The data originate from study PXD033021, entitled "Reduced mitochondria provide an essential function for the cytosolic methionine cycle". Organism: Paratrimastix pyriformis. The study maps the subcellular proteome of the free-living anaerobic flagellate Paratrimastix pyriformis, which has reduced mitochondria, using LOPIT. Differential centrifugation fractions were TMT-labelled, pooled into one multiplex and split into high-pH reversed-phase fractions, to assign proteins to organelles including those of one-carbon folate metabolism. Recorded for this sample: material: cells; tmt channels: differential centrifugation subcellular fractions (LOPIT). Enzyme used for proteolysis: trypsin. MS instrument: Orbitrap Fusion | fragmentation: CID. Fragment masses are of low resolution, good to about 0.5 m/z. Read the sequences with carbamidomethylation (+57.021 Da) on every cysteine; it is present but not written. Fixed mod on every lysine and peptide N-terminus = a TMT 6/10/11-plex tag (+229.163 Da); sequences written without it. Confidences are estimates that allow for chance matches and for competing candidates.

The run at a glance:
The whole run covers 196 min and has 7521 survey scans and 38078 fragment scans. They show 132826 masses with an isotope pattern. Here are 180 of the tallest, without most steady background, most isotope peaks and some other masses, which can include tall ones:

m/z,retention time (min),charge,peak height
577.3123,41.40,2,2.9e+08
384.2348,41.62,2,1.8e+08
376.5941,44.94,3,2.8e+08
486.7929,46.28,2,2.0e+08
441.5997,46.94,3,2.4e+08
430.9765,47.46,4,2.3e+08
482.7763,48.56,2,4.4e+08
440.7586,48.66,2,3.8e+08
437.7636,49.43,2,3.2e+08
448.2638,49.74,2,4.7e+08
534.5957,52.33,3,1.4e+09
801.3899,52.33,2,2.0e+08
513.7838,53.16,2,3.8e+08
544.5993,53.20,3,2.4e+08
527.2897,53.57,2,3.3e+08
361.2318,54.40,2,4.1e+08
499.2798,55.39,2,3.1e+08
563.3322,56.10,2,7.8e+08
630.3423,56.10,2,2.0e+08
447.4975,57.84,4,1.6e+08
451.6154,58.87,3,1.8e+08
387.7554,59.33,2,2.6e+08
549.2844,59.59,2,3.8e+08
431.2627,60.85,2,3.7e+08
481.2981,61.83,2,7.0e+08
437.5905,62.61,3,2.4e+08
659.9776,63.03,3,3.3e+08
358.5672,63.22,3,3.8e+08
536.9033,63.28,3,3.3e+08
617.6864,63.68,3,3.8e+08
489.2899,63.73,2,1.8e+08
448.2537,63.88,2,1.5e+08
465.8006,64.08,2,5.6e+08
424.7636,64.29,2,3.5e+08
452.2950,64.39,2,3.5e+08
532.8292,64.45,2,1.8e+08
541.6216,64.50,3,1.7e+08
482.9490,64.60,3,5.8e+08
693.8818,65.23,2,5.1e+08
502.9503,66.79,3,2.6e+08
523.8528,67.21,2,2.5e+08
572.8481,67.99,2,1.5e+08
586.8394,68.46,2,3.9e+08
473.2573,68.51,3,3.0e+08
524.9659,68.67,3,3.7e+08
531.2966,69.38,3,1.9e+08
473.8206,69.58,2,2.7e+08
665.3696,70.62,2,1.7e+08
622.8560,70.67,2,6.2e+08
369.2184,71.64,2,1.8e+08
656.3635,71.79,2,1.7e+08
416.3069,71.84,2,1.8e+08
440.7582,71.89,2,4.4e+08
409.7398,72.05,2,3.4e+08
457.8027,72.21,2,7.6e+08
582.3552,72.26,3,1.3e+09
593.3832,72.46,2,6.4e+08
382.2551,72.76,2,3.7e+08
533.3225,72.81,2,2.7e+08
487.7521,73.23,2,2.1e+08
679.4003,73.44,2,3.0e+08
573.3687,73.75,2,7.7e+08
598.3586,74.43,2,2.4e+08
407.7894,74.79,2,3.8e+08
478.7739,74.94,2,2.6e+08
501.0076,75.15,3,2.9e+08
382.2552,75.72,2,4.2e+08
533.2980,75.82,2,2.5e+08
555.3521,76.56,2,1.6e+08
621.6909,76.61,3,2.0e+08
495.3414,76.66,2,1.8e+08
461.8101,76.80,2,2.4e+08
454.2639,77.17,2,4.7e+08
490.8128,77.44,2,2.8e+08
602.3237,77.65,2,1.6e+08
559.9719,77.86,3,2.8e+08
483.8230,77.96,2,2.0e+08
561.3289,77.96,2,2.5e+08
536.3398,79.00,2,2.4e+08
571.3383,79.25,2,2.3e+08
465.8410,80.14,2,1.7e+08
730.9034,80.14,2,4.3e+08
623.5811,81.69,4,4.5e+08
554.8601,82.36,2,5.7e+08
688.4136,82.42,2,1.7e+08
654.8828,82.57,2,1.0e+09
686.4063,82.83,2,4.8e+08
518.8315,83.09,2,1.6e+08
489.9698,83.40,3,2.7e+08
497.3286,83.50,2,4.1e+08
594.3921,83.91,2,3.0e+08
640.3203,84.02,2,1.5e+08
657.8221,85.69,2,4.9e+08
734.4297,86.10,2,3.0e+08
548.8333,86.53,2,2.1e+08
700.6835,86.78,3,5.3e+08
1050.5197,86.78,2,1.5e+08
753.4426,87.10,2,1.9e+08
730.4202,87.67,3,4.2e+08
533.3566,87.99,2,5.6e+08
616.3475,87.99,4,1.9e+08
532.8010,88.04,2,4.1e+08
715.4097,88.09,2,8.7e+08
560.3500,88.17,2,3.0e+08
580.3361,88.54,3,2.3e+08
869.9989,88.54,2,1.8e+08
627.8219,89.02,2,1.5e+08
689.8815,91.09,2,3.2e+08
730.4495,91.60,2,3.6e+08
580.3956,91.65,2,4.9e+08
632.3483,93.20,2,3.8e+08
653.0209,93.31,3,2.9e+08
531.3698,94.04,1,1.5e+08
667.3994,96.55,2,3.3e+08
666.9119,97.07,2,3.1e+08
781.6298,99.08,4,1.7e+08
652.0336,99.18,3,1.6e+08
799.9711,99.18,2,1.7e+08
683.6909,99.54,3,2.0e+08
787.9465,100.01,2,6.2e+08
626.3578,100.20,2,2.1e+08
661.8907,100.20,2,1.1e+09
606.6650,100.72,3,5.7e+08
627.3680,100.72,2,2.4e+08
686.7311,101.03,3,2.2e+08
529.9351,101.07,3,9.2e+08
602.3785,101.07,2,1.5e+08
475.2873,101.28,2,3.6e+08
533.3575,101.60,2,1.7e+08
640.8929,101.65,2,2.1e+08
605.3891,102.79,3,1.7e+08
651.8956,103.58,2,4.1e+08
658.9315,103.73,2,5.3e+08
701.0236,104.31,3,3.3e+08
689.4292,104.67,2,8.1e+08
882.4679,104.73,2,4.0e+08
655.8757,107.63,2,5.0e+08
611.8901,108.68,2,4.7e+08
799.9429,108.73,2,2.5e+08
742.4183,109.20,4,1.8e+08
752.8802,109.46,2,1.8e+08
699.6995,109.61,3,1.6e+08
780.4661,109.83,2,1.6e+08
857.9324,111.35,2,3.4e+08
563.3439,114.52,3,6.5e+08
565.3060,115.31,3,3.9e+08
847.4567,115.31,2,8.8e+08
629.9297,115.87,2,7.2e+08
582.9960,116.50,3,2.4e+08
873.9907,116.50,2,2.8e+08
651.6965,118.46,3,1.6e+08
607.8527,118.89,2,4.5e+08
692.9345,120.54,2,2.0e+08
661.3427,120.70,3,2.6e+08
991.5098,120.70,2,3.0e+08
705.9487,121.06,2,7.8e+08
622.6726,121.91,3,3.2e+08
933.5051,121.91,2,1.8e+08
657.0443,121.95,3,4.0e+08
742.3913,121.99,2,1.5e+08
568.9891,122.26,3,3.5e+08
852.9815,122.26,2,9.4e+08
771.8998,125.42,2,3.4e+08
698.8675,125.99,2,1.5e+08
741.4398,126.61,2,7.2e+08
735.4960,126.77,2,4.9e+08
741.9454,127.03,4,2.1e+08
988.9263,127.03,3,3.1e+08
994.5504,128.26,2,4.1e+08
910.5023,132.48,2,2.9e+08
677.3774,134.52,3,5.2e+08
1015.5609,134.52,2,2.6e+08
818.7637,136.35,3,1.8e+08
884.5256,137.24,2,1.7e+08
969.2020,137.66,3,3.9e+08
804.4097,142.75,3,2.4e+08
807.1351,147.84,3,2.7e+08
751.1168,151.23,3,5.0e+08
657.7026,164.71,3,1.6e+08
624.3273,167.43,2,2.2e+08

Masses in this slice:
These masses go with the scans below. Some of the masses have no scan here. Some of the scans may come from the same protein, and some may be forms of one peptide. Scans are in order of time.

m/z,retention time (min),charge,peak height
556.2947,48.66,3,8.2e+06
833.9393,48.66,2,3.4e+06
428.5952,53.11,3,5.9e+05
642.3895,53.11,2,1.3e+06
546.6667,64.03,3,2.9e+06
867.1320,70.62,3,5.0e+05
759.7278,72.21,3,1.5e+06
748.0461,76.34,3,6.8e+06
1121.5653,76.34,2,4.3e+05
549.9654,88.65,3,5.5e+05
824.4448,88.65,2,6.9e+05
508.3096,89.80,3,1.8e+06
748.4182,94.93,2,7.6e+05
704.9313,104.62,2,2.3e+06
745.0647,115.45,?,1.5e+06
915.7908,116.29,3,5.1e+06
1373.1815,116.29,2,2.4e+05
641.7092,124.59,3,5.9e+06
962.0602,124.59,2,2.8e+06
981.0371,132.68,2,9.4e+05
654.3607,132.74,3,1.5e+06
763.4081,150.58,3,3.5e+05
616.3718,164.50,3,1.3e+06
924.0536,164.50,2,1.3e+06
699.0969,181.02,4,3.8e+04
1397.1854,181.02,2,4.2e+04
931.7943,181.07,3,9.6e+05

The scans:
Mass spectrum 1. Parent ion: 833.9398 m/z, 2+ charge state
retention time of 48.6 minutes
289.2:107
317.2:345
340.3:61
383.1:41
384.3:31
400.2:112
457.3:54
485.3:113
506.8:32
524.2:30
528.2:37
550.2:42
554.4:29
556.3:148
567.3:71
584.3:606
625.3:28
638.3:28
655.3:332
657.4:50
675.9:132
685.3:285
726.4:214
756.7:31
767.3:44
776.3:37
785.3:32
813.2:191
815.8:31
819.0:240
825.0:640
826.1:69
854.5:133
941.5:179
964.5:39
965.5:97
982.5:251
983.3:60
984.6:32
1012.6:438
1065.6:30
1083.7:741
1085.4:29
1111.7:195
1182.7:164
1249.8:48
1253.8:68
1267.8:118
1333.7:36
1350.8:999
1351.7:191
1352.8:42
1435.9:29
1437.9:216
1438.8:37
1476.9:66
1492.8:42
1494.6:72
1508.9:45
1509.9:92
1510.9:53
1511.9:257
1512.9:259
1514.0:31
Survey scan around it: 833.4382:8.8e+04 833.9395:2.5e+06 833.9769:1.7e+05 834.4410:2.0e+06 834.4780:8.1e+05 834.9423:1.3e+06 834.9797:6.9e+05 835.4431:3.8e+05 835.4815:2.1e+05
What each peak is:
m/z 289.2: a1
m/z 317.2: b1
m/z 383.1: y4-NH3
m/z 400.2: y4
m/z 457.3: a3
m/z 485.3: b3
m/z 556.3: b4
m/z 567.3: y6-NH3
m/z 584.3: y6
m/z 638.3: y7-NH3
m/z 655.3: y7
m/z 657.4: a5
m/z 675.9: y14++
m/z 685.3: b5
m/z 726.4: y8
m/z 785.3: a6
m/z 813.2: b6
m/z 825.0: prec-H2O++
m/z 854.5: y9
m/z 941.5: b7
m/z 964.5: y10-H2O
m/z 965.5: y10-NH3
m/z 982.5: y10
m/z 984.6: a8
m/z 1012.6: b8
m/z 1065.6: b9-H2O
m/z 1083.7: b9
m/z 1111.7: y11
m/z 1182.7: y12
m/z 1249.8: b11-H2O
m/z 1253.8: y13
m/z 1267.8: b11
m/z 1333.7: y14-NH3
m/z 1350.8: y14
m/z 1351.7: y14 iso1
m/z 1435.9: b13
m/z 1492.8: b14
Match: SPAAEQQAAPSPAGR 99%
From: Nucleolar GTP-binding protein 2 (PAPYR_4925, A0ABQ8UL22)

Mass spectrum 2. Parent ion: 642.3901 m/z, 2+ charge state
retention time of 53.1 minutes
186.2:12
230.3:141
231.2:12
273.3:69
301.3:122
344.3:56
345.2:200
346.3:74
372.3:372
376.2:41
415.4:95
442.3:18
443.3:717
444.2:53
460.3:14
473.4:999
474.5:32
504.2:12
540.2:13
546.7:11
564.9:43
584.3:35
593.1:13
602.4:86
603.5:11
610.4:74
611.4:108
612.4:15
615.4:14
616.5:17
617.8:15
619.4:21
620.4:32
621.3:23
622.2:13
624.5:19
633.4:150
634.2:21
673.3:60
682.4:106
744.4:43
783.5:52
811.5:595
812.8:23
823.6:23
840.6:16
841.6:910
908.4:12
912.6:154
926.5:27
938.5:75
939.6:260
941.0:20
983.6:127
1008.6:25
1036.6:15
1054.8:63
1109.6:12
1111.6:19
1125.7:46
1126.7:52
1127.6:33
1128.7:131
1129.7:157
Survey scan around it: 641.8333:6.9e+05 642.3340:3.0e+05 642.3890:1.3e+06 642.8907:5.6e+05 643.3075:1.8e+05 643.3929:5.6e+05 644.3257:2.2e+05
What each peak is:
m/z 273.3: a1
m/z 301.3: b1
m/z 344.3: a2
m/z 372.3: b2
m/z 376.2: y1
m/z 415.4: a3
m/z 443.3: b3
m/z 444.2: b3 iso1
m/z 473.4: y2
m/z 474.5: y2 iso1
m/z 584.3: y3-H2O
m/z 602.4: y3
m/z 603.5: y3 iso1
m/z 611.4: b5
m/z 612.4: b5 iso1
m/z 633.4: prec-H2O++
m/z 673.3: y4
m/z 682.4: b6
m/z 744.4: y5
m/z 783.5: a7
m/z 811.5: b7
m/z 823.6: y6-H2O
m/z 841.6: y6
m/z 912.6: y7
m/z 983.6: y8
Match: AAAPAAEPK 99%
From: Nucleolar GTP-binding protein 2 (PAPYR_4925, A0ABQ8UL22)

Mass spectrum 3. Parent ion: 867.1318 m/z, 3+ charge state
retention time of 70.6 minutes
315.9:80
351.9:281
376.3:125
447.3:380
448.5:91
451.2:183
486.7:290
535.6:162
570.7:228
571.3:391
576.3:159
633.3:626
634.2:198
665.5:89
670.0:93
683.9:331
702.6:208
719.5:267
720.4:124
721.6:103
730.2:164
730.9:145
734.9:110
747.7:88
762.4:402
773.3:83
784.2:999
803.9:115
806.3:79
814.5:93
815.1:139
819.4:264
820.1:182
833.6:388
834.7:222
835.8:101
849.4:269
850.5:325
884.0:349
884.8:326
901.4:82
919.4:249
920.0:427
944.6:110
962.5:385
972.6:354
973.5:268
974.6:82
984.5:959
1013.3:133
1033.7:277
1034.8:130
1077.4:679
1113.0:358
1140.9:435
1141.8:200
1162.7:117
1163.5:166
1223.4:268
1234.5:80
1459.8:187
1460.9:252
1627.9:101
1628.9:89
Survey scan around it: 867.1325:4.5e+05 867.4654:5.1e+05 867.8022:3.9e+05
What each peak is:
m/z 351.9: b2++
m/z 376.3: y1
m/z 447.3: y2
m/z 448.5: y2 iso1
m/z 451.2: b4++
m/z 486.7: b5++
m/z 535.6: b6++
m/z 571.3: b7++
m/z 576.3: y3
m/z 633.3: y4
m/z 634.2: y4 iso1
m/z 683.9: b9++
m/z 702.6: b2
m/z 719.5: b10++
m/z 730.2: y12++
m/z 762.4: y5
m/z 784.2: b11++
m/z 806.3: y14-NH3++
m/z 814.5: y14++
m/z 819.4: b12++
m/z 833.6: y6
m/z 834.7: y6 iso1
m/z 884.0: b13++
m/z 919.4: b14++
m/z 944.6: y7-H2O or a5
m/z 962.5: y7
m/z 972.6: b5
m/z 973.5: b5 iso1
m/z 984.5: b15++
m/z 1033.7: y8
m/z 1034.8: y8 iso1
m/z 1077.4: b17++
m/z 1113.0: b18++
m/z 1140.9: b7
m/z 1141.8: b7 iso1
m/z 1162.7: y9
m/z 1459.8: y12
m/z 1627.9: y14
m/z 1628.9: y14 iso1
Match: KDAQAPAPEAEAEAEGEAK 99%
From: Nucleolar GTP-binding protein 2 (PAPYR_4925, A0ABQ8UL22)

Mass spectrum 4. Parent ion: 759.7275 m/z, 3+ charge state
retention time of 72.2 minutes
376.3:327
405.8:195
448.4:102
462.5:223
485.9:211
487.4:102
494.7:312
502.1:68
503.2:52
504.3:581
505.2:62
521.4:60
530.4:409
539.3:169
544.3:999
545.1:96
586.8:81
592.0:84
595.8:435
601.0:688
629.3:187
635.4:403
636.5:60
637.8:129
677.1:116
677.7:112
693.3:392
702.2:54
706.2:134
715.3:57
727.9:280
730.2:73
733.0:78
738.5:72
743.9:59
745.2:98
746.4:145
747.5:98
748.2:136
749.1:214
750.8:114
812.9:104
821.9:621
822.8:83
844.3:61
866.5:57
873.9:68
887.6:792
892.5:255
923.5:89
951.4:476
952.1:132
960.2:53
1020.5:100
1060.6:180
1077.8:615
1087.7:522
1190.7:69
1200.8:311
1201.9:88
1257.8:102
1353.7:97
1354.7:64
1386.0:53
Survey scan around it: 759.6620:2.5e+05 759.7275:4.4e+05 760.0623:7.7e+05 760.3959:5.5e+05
What each peak is:
m/z 376.3: y1
m/z 487.4: y2-NH3
m/z 494.7: b7++
m/z 504.3: y2
m/z 505.2: y2 iso1
m/z 539.3: y7++
m/z 544.3: b8++
m/z 586.8: y8-H2O++
m/z 592.0: b9-H2O++
m/z 595.8: y8++
m/z 601.0: b9++
m/z 629.3: b10++
m/z 635.4: y3
m/z 636.5: y3 iso1
m/z 693.3: b11++
m/z 730.2: b4
m/z 746.4: y4-NH3
m/z 749.1: b12-H2O++
m/z 812.9: b13-H2O++
m/z 821.9: b13++
m/z 844.3: b5
m/z 887.6: b14++
m/z 892.5: y5
m/z 951.4: b15++
m/z 1020.5: y6
m/z 1060.6: y7-NH3
m/z 1077.8: y7
m/z 1087.7: b8
m/z 1190.7: y8
m/z 1200.8: b9
m/z 1201.9: b9 iso1
m/z 1257.8: b10
m/z 1386.0: b11
Match: SHFENSGVIGQEQMQK 99%
From: Nucleolar GTP-binding protein 2 (PAPYR_4925, A0ABQ8UL22)

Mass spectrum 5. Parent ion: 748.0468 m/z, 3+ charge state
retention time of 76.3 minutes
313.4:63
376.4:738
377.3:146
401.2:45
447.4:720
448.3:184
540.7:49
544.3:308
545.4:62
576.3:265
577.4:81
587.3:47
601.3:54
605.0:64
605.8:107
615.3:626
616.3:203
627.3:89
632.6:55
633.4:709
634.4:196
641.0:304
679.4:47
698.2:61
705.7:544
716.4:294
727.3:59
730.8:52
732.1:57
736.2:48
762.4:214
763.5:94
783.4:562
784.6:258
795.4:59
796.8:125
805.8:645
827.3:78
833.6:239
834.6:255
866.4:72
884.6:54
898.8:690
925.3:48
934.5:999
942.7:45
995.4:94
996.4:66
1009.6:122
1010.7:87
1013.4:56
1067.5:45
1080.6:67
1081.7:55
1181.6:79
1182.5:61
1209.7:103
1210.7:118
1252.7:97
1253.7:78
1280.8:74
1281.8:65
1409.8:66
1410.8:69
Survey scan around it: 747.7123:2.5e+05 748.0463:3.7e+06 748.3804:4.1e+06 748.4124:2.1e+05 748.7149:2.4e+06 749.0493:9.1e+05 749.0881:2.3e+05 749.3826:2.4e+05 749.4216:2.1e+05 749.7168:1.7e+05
Against scan 3, this peptide measures about 357.26 Da lighter. Recurring here: that scan's y1, y2, y3, y4, y5 and y6. Moved by the same mass, divided by the ion's charge: scan 3's b5 to 615.3 (b4 here), b7 to 783.4 (b6 here), b11++ to 605.8 (b10++ here), b12++ to 641.0 (b11++ here), b13++ to 705.7 (b12++ here).
What each peak is:
m/z 376.4: y1
m/z 377.3: y1 iso1
m/z 447.4: y2
m/z 448.3: y2 iso1
m/z 544.3: b3
m/z 545.4: b3 iso1
m/z 576.3: y3
m/z 577.4: y3 iso1
m/z 605.8: b10++
m/z 615.3: b4
m/z 616.3: b4 iso1
m/z 633.4: y4
m/z 634.4: y4 iso1
m/z 641.0: b11++
m/z 705.7: b12++
m/z 762.4: y5
m/z 763.5: y5 iso1
m/z 783.4: b6
m/z 784.6: b6 iso1
m/z 805.8: b14++
m/z 833.6: y6
m/z 898.8: b16++
m/z 1009.6: b8
m/z 1010.7: b8 iso1
m/z 1080.6: b9
m/z 1081.7: b9 iso1
m/z 1209.7: b10
m/z 1252.7: a11
m/z 1280.8: b11
m/z 1281.8: b11 iso1
m/z 1409.8: b12
m/z 1410.8: b12 iso1
Match: DAQAPAPEAEAEAEGEAK 99%
From: Nucleolar GTP-binding protein 2 (PAPYR_4925, A0ABQ8UL22)

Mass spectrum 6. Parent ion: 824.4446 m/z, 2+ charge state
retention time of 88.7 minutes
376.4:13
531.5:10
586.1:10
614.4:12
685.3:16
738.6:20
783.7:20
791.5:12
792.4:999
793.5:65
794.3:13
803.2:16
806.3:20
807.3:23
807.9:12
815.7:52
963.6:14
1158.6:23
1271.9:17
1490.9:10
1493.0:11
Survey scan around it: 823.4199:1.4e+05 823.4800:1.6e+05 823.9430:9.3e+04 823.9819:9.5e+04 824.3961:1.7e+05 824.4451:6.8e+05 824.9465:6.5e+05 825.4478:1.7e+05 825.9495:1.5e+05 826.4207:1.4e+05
What each peak is:
m/z 376.4: y1
m/z 738.6: y4
m/z 815.7: prec-H2O++
m/z 1158.6: y7
Match: M(+15.99)IYQEFQSK 90%
From: Nucleolar GTP-binding protein 2 (PAPYR_4925, A0ABQ8UL22)

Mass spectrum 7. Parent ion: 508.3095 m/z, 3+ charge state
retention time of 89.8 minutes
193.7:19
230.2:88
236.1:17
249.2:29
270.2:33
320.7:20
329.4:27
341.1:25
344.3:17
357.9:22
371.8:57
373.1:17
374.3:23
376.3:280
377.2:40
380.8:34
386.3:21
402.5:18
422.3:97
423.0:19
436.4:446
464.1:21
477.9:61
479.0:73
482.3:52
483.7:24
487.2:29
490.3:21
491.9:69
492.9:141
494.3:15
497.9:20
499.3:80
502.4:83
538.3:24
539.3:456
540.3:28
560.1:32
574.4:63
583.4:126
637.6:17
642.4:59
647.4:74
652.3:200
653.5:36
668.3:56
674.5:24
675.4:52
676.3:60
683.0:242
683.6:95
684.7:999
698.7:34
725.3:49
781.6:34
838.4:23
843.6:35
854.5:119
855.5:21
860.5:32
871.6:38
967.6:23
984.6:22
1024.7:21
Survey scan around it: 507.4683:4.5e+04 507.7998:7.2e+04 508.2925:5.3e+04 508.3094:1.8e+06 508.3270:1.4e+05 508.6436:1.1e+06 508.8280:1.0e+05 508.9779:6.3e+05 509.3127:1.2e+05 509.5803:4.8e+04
What each peak is:
m/z 371.8: b4++
m/z 376.3: y1
m/z 377.2: y1 iso1
m/z 386.3: b1
m/z 436.4: b5++
m/z 482.3: b2-NH3
m/z 492.9: b6++
m/z 499.3: b2
m/z 502.4: prec-H2O+++
m/z 539.3: y2
m/z 540.3: y2 iso1
m/z 574.4: b7++
m/z 652.3: y3
m/z 653.5: y3 iso1
m/z 781.6: y4
m/z 838.4: y5
m/z 854.5: b5-NH3
m/z 855.5: b5-NH3 iso1
m/z 871.6: b5
m/z 984.6: b6
m/z 1024.7: y6
Match: RIWGELYK 99%
From: Nucleolar GTP-binding protein 2 (PAPYR_4925, A0ABQ8UL22)

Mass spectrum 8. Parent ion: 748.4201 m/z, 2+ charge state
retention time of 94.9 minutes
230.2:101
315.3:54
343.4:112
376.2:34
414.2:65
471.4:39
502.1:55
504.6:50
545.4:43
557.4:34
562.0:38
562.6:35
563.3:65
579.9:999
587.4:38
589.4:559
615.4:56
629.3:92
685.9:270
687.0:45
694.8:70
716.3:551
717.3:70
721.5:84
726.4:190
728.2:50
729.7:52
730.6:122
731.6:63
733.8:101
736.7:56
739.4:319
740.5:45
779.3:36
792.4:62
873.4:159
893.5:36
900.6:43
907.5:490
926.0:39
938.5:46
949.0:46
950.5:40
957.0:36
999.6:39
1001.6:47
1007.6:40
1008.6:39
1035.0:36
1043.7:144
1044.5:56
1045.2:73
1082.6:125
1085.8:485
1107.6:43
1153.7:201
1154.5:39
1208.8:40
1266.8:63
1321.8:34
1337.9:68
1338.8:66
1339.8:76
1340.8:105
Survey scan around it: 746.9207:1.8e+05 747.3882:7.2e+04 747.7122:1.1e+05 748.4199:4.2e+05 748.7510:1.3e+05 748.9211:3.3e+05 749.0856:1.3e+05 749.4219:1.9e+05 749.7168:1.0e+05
What each peak is:
m/z 315.3: a1
m/z 343.4: b1
m/z 414.2: b2
m/z 471.4: b3
m/z 589.4: y5
m/z 629.3: b5
m/z 739.4: prec-H2O++
m/z 792.4: b6
m/z 907.5: b7
m/z 938.5: y8
m/z 1007.6: y9-H2O
m/z 1082.6: y10
m/z 1107.6: b9
m/z 1153.7: y11
m/z 1154.5: y11 iso1
m/z 1208.8: b10
m/z 1321.8: b11
Match: LAGSAYDTVTLR 99%
From: F-box domain-containing protein (PAPYR_9410, A0ABQ8UA37)

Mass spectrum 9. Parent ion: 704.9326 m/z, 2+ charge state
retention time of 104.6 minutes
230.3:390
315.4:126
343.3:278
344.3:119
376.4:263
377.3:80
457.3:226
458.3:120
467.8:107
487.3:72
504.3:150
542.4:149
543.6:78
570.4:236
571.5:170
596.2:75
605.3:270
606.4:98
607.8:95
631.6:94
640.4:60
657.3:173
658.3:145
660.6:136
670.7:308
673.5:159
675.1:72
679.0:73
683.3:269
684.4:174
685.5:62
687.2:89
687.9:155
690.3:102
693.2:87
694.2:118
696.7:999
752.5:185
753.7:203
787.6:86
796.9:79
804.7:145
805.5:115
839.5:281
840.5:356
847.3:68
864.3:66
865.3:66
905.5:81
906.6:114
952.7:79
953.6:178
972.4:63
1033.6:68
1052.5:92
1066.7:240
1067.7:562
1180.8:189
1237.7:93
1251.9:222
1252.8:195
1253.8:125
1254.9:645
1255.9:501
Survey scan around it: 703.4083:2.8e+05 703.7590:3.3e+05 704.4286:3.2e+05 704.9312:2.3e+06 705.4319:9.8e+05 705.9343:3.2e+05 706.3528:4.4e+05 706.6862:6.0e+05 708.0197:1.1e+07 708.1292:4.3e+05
What each peak is:
m/z 315.4: a1
m/z 343.3: b1
m/z 376.4: y1
m/z 377.3: y1 iso1
m/z 457.3: b2
m/z 487.3: y2-NH3
m/z 504.3: y2
m/z 542.4: a3
m/z 570.4: b3
m/z 605.3: y3
m/z 606.4: y3 iso1
m/z 640.4: b4-NH3
m/z 657.3: b4
m/z 752.5: y4
m/z 787.6: b5-NH3
m/z 804.7: b5
m/z 839.5: y5
m/z 905.5: b6
m/z 952.7: y6
m/z 1033.6: b7
m/z 1066.7: y7
Match: INLSFTQK 99%
From: Nucleolar GTP-binding protein 2 (PAPYR_4925, A0ABQ8UL22)

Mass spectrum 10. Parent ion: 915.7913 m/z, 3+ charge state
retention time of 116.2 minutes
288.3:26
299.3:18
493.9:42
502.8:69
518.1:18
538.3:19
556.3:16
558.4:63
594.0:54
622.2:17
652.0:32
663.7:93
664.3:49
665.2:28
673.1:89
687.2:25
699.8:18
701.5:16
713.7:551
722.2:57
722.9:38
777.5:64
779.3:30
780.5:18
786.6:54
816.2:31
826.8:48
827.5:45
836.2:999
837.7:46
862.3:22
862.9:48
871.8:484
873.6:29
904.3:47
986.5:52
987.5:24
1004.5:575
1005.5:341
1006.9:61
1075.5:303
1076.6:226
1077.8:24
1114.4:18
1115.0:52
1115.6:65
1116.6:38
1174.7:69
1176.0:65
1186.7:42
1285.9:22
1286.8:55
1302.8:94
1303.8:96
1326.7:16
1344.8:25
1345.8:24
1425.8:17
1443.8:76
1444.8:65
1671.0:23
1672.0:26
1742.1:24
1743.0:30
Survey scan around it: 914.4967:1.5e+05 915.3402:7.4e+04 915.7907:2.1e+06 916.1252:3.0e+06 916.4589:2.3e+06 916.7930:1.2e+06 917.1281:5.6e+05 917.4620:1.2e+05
What each peak is:
m/z 288.3: y2
m/z 502.8: y8++
m/z 558.4: b4
m/z 652.0: y11++
m/z 663.7: b12-H2O++
m/z 673.1: b12++
m/z 713.7: b13-H2O++
m/z 777.5: b14-H2O++
m/z 779.3: y6
m/z 780.5: y6 iso1
m/z 786.6: b14++
m/z 816.2: y15++
m/z 836.2: b15++
m/z 871.8: b16++
m/z 873.6: b7
m/z 1004.5: y8
m/z 1005.5: y8 iso1
m/z 1075.5: y9
m/z 1076.6: y9 iso1
m/z 1115.6: b9
m/z 1116.6: b9 iso1
m/z 1174.7: y10
m/z 1186.7: b10
m/z 1302.8: y11
m/z 1303.8: y11 iso1
m/z 1344.8: b12
m/z 1345.8: b12 iso1
m/z 1443.8: b13
m/z 1444.8: b13 iso1
m/z 1671.0: b15
m/z 1672.0: b15 iso1
m/z 1742.1: b16
m/z 1743.0: y16-NH3
Match: EGAAEEGLEAGTVQVAPQNFDDIR 99%
From: Nucleolar GTP-binding protein 2 (PAPYR_4925, A0ABQ8UL22)

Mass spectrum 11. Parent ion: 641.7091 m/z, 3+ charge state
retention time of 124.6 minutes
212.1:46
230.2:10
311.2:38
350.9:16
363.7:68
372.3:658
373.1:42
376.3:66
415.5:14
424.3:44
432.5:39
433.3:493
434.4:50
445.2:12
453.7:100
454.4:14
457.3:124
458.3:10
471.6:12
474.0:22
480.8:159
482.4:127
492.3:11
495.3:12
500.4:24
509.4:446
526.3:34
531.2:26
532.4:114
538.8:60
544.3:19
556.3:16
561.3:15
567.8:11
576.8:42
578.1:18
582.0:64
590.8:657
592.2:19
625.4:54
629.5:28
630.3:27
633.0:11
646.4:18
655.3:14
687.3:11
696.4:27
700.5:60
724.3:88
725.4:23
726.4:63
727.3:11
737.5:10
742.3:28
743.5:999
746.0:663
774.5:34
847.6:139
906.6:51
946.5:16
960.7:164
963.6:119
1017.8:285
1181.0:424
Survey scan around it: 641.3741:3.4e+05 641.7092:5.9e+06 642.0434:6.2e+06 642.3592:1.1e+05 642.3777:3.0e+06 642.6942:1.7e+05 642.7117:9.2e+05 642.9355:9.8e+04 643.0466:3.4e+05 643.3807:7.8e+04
What each peak is:
m/z 372.3: y5++
m/z 376.3: y1
m/z 433.3: y2
m/z 434.4: y2 iso1
m/z 453.7: y6++
m/z 457.3: b2
m/z 458.3: b2 iso1
m/z 480.8: b7++
m/z 482.4: y7++
m/z 500.4: b8-H2O++
m/z 509.4: b8++
m/z 526.3: b3-H2O
m/z 532.4: y3
m/z 538.8: y8++
m/z 582.0: b9-H2O++
m/z 590.8: b9++
m/z 625.4: b4-H2O
m/z 629.5: y4-NH3
m/z 696.4: b11++
m/z 700.5: b5
m/z 743.5: y5
m/z 746.0: b12++
m/z 774.5: b13++
m/z 847.6: b6
m/z 906.6: y6
m/z 960.7: b7
m/z 963.6: y7
m/z 1017.8: b8
m/z 1181.0: b9
Match: NISVGFIGYPNVGK 99%
From: Nucleolar GTP-binding protein 2 (PAPYR_4925, A0ABQ8UL22)

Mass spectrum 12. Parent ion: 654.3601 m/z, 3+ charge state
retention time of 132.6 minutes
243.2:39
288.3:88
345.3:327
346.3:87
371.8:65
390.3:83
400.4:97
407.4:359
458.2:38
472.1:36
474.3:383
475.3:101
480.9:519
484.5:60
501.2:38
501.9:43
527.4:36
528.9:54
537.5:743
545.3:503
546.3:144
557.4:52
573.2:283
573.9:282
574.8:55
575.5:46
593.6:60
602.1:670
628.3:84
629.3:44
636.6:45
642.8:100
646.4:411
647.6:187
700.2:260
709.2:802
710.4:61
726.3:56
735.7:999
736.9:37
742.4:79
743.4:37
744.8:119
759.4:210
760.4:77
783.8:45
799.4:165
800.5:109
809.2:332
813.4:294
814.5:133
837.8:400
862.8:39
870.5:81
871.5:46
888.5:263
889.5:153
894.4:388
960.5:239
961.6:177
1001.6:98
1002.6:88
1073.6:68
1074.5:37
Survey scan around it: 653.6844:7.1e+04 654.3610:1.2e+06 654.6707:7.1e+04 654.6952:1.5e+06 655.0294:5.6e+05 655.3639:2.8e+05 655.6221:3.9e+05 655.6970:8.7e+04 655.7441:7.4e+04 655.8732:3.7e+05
What each peak is:
m/z 288.3: y2
m/z 345.3: y3
m/z 407.4: b6++
m/z 474.3: y4
m/z 475.3: y4 iso1
m/z 480.9: b7++
m/z 501.2: y9++
m/z 527.4: y5-H2O
m/z 537.5: b8++
m/z 545.3: y5
m/z 546.3: y5 iso1
m/z 557.4: b3
m/z 602.1: b9++
m/z 646.4: y6
m/z 700.2: b11-H2O++
m/z 709.2: b11++
m/z 735.7: b12-H2O++
m/z 744.8: b12++
m/z 759.4: y7
m/z 760.4: y7 iso1
m/z 809.2: b13++
m/z 813.4: b6
m/z 814.5: b6 iso1
m/z 837.8: b14++
m/z 870.5: y8-H2O
m/z 888.5: y8
m/z 889.5: y8 iso1
m/z 894.4: b15++
m/z 960.5: b7
m/z 961.6: b7 iso1
m/z 1001.6: y9
m/z 1073.6: b8
m/z 1074.5: b8 iso1
Match: VNNANAFIELTAEGLR 99%
From: Actin-binding protein F (PAPYR_115, A0ABQ8UXR4)

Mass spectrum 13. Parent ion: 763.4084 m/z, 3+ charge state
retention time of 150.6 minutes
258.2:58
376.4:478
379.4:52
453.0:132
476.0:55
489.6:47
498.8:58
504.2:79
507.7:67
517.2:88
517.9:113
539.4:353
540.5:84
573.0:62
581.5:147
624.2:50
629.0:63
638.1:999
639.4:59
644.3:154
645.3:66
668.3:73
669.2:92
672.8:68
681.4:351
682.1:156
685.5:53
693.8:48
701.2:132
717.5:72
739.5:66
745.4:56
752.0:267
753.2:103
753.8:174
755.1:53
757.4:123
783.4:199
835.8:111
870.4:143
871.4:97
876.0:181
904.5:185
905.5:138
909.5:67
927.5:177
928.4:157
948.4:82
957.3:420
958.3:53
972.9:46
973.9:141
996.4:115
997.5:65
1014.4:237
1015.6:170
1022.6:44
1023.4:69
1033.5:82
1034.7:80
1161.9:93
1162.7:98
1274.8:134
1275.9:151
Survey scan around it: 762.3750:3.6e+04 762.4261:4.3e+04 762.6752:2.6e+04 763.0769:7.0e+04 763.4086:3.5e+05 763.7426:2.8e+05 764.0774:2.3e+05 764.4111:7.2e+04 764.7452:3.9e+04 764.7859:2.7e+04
What each peak is:
m/z 376.4: y1
m/z 507.7: y7++
m/z 517.2: b7++
m/z 539.4: y2
m/z 540.5: y2 iso1
m/z 581.5: b8++
m/z 638.1: b9++
m/z 644.3: b4
m/z 645.3: b4 iso1
m/z 668.3: y3
m/z 681.4: b10++
m/z 753.8: b12++
m/z 757.4: b5
m/z 783.4: y4
m/z 870.4: y5
m/z 871.4: y5 iso1
m/z 904.5: b6
m/z 905.5: b6 iso1
m/z 927.5: y6
m/z 957.3: b15++
m/z 996.4: y7-H2O
m/z 1014.4: y7
m/z 1015.6: y7 iso1
m/z 1033.5: b7
m/z 1274.8: b9
Match: ELTALFEQISGSDEYK 99%
From: Structural maintenance of chromosomes protein 1 (PAPYR_10273, A0ABQ8UC62)

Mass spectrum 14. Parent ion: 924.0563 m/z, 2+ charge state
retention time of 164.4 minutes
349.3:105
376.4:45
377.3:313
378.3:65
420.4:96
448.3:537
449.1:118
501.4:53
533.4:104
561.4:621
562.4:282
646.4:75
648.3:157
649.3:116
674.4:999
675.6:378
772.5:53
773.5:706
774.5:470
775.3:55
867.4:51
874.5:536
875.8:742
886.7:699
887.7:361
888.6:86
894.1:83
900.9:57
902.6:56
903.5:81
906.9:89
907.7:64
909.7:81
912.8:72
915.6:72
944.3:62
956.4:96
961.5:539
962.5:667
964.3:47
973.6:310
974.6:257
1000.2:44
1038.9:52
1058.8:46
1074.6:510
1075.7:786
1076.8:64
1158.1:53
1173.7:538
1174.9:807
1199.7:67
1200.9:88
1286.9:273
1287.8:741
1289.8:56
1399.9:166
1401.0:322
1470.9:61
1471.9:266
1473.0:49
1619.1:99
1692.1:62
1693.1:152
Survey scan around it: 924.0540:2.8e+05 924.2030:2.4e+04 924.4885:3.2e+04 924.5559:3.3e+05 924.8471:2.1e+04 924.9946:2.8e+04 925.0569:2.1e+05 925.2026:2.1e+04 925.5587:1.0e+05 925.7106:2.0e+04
What each peak is:
m/z 349.3: a1
m/z 377.3: b1
m/z 378.3: b1 iso1
m/z 420.4: a2
m/z 448.3: b2
m/z 449.1: b2 iso1
m/z 501.4: y5
m/z 533.4: a3
m/z 561.4: b3
m/z 562.4: b3 iso1
m/z 646.4: a4
m/z 648.3: y6
m/z 674.4: b4
m/z 675.6: b4 iso1
m/z 773.5: b5
m/z 874.5: y8
m/z 886.7: b6
m/z 887.7: b6 iso1
m/z 961.5: y9
m/z 973.6: b7
m/z 1074.6: y10
m/z 1173.7: y11
m/z 1199.7: b9
m/z 1286.9: y12
m/z 1399.9: y13
m/z 1470.9: y14
Match: FAILVLSPEFGAVVR 99%
From: Actin-binding protein F (PAPYR_115, A0ABQ8UXR4)

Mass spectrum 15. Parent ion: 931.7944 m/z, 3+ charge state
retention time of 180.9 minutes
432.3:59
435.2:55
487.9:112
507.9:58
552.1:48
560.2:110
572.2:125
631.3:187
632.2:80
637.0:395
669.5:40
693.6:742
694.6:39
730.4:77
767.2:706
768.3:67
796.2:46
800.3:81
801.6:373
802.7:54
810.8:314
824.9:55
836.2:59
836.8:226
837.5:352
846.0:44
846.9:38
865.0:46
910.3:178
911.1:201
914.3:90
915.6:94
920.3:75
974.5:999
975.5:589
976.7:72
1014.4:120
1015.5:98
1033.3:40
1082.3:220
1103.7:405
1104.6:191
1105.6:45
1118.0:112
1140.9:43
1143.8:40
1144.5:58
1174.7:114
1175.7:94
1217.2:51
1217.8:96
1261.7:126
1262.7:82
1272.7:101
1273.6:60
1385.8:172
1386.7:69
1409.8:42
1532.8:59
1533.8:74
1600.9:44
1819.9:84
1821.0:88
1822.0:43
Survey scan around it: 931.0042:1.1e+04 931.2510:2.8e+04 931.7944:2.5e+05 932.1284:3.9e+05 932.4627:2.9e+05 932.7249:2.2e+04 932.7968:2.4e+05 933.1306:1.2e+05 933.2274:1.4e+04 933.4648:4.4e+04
What each peak is:
m/z 432.3: y4
m/z 487.9: y9++
m/z 560.2: y5
m/z 631.3: y6 or y12++
m/z 637.0: b8++
m/z 669.5: b3
m/z 693.6: b9++
m/z 730.4: y7
m/z 767.2: b10++
m/z 800.3: b4
m/z 801.6: b11-H2O++
m/z 810.8: b11++
m/z 846.0: b12++
m/z 910.3: b13++
m/z 915.6: b5
m/z 974.5: y9
m/z 975.5: y9 iso1
m/z 1014.4: b6
m/z 1015.5: b6 iso1
m/z 1082.3: b16++
m/z 1103.7: y10
m/z 1104.6: y10 iso1
m/z 1118.0: b17++
m/z 1143.8: b7
m/z 1174.7: y11
m/z 1175.7: y11 iso1
m/z 1217.2: b19++
m/z 1261.7: y12
m/z 1262.7: y12 iso1
m/z 1272.7: b8
m/z 1273.6: b8 iso1
m/z 1385.8: b9
m/z 1386.7: b9 iso1
m/z 1532.8: b10
m/z 1819.9: b13
m/z 1821.0: b13 iso1
Match: YYLMDVEELFSAEPFVAQAGER 99%
From: Actin-binding protein F (PAPYR_115, A0ABQ8UXR4)

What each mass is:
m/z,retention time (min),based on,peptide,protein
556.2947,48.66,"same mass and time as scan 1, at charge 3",SPAAEQQAAPSPAGR,Nucleolar GTP-binding protein 2 (A0ABQ8UL22)
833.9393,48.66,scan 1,SPAAEQQAAPSPAGR,Nucleolar GTP-binding protein 2 (A0ABQ8UL22)
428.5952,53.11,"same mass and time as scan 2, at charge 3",AAAPAAEPK,Nucleolar GTP-binding protein 2 (A0ABQ8UL22)
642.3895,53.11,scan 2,AAAPAAEPK,Nucleolar GTP-binding protein 2 (A0ABQ8UL22)
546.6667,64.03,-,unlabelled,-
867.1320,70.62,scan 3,KDAQAPAPEAEAEAEGEAK,Nucleolar GTP-binding protein 2 (A0ABQ8UL22)
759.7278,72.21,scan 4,SHFENSGVIGQEQMQK,Nucleolar GTP-binding protein 2 (A0ABQ8UL22)
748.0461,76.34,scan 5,DAQAPAPEAEAEAEGEAK,Nucleolar GTP-binding protein 2 (A0ABQ8UL22)
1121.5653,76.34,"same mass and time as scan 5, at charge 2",DAQAPAPEAEAEAEGEAK,Nucleolar GTP-binding protein 2 (A0ABQ8UL22)
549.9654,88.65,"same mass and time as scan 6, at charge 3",M(+15.99)IYQEFQSK,Nucleolar GTP-binding protein 2 (A0ABQ8UL22)
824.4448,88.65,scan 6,M(+15.99)IYQEFQSK,Nucleolar GTP-binding protein 2 (A0ABQ8UL22)
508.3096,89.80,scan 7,RIWGELYK,Nucleolar GTP-binding protein 2 (A0ABQ8UL22)
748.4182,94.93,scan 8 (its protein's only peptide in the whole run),LAGSAYDTVTLR,F-box domain-containing protein (A0ABQ8UA37) (rests on one peptide)
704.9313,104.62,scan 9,INLSFTQK,Nucleolar GTP-binding protein 2 (A0ABQ8UL22)
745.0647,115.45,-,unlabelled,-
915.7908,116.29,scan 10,EGAAEEGLEAGTVQVAPQNFDDIR,Nucleolar GTP-binding protein 2 (A0ABQ8UL22)
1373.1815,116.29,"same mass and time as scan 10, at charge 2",EGAAEEGLEAGTVQVAPQNFDDIR,Nucleolar GTP-binding protein 2 (A0ABQ8UL22)
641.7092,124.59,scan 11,NISVGFIGYPNVGK,Nucleolar GTP-binding protein 2 (A0ABQ8UL22)
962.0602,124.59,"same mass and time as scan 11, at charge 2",NISVGFIGYPNVGK,Nucleolar GTP-binding protein 2 (A0ABQ8UL22)
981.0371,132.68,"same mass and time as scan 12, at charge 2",VNNANAFIELTAEGLR,Actin-binding protein F (A0ABQ8UXR4)
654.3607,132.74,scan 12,VNNANAFIELTAEGLR,Actin-binding protein F (A0ABQ8UXR4)
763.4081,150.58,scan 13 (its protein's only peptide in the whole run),ELTALFEQISGSDEYK,Structural maintenance of chromosomes protein 1 (A0ABQ8UC62) (rests on one peptide)
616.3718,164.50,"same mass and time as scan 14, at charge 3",FAILVLSPEFGAVVR,Actin-binding protein F (A0ABQ8UXR4)
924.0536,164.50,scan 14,FAILVLSPEFGAVVR,Actin-binding protein F (A0ABQ8UXR4)
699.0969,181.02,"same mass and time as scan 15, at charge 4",YYLMDVEELFSAEPFVAQAGER,Actin-binding protein F (A0ABQ8UXR4)
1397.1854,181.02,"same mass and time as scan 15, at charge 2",YYLMDVEELFSAEPFVAQAGER,Actin-binding protein F (A0ABQ8UXR4)
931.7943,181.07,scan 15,YYLMDVEELFSAEPFVAQAGER,Actin-binding protein F (A0ABQ8UXR4)

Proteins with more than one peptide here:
- Scans 1, 2, 3, 4, 5, 6, 7, 9, 10 and 11: 10 peptides of Nucleolar GTP-binding protein 2 (PAPYR_4925, A0ABQ8UL22). These scans cover residues 42-50, 65-80, 139-146, 221-228, 326-339, 519-561, 662-670 and 885-899 of its 923 residues.
- Scans 12, 14 and 15: 3 peptides of Actin-binding protein F (PAPYR_115, A0ABQ8UXR4). These scans cover residues 2245-2266, 2303-2318 and 2395-2409 of its 2416 residues.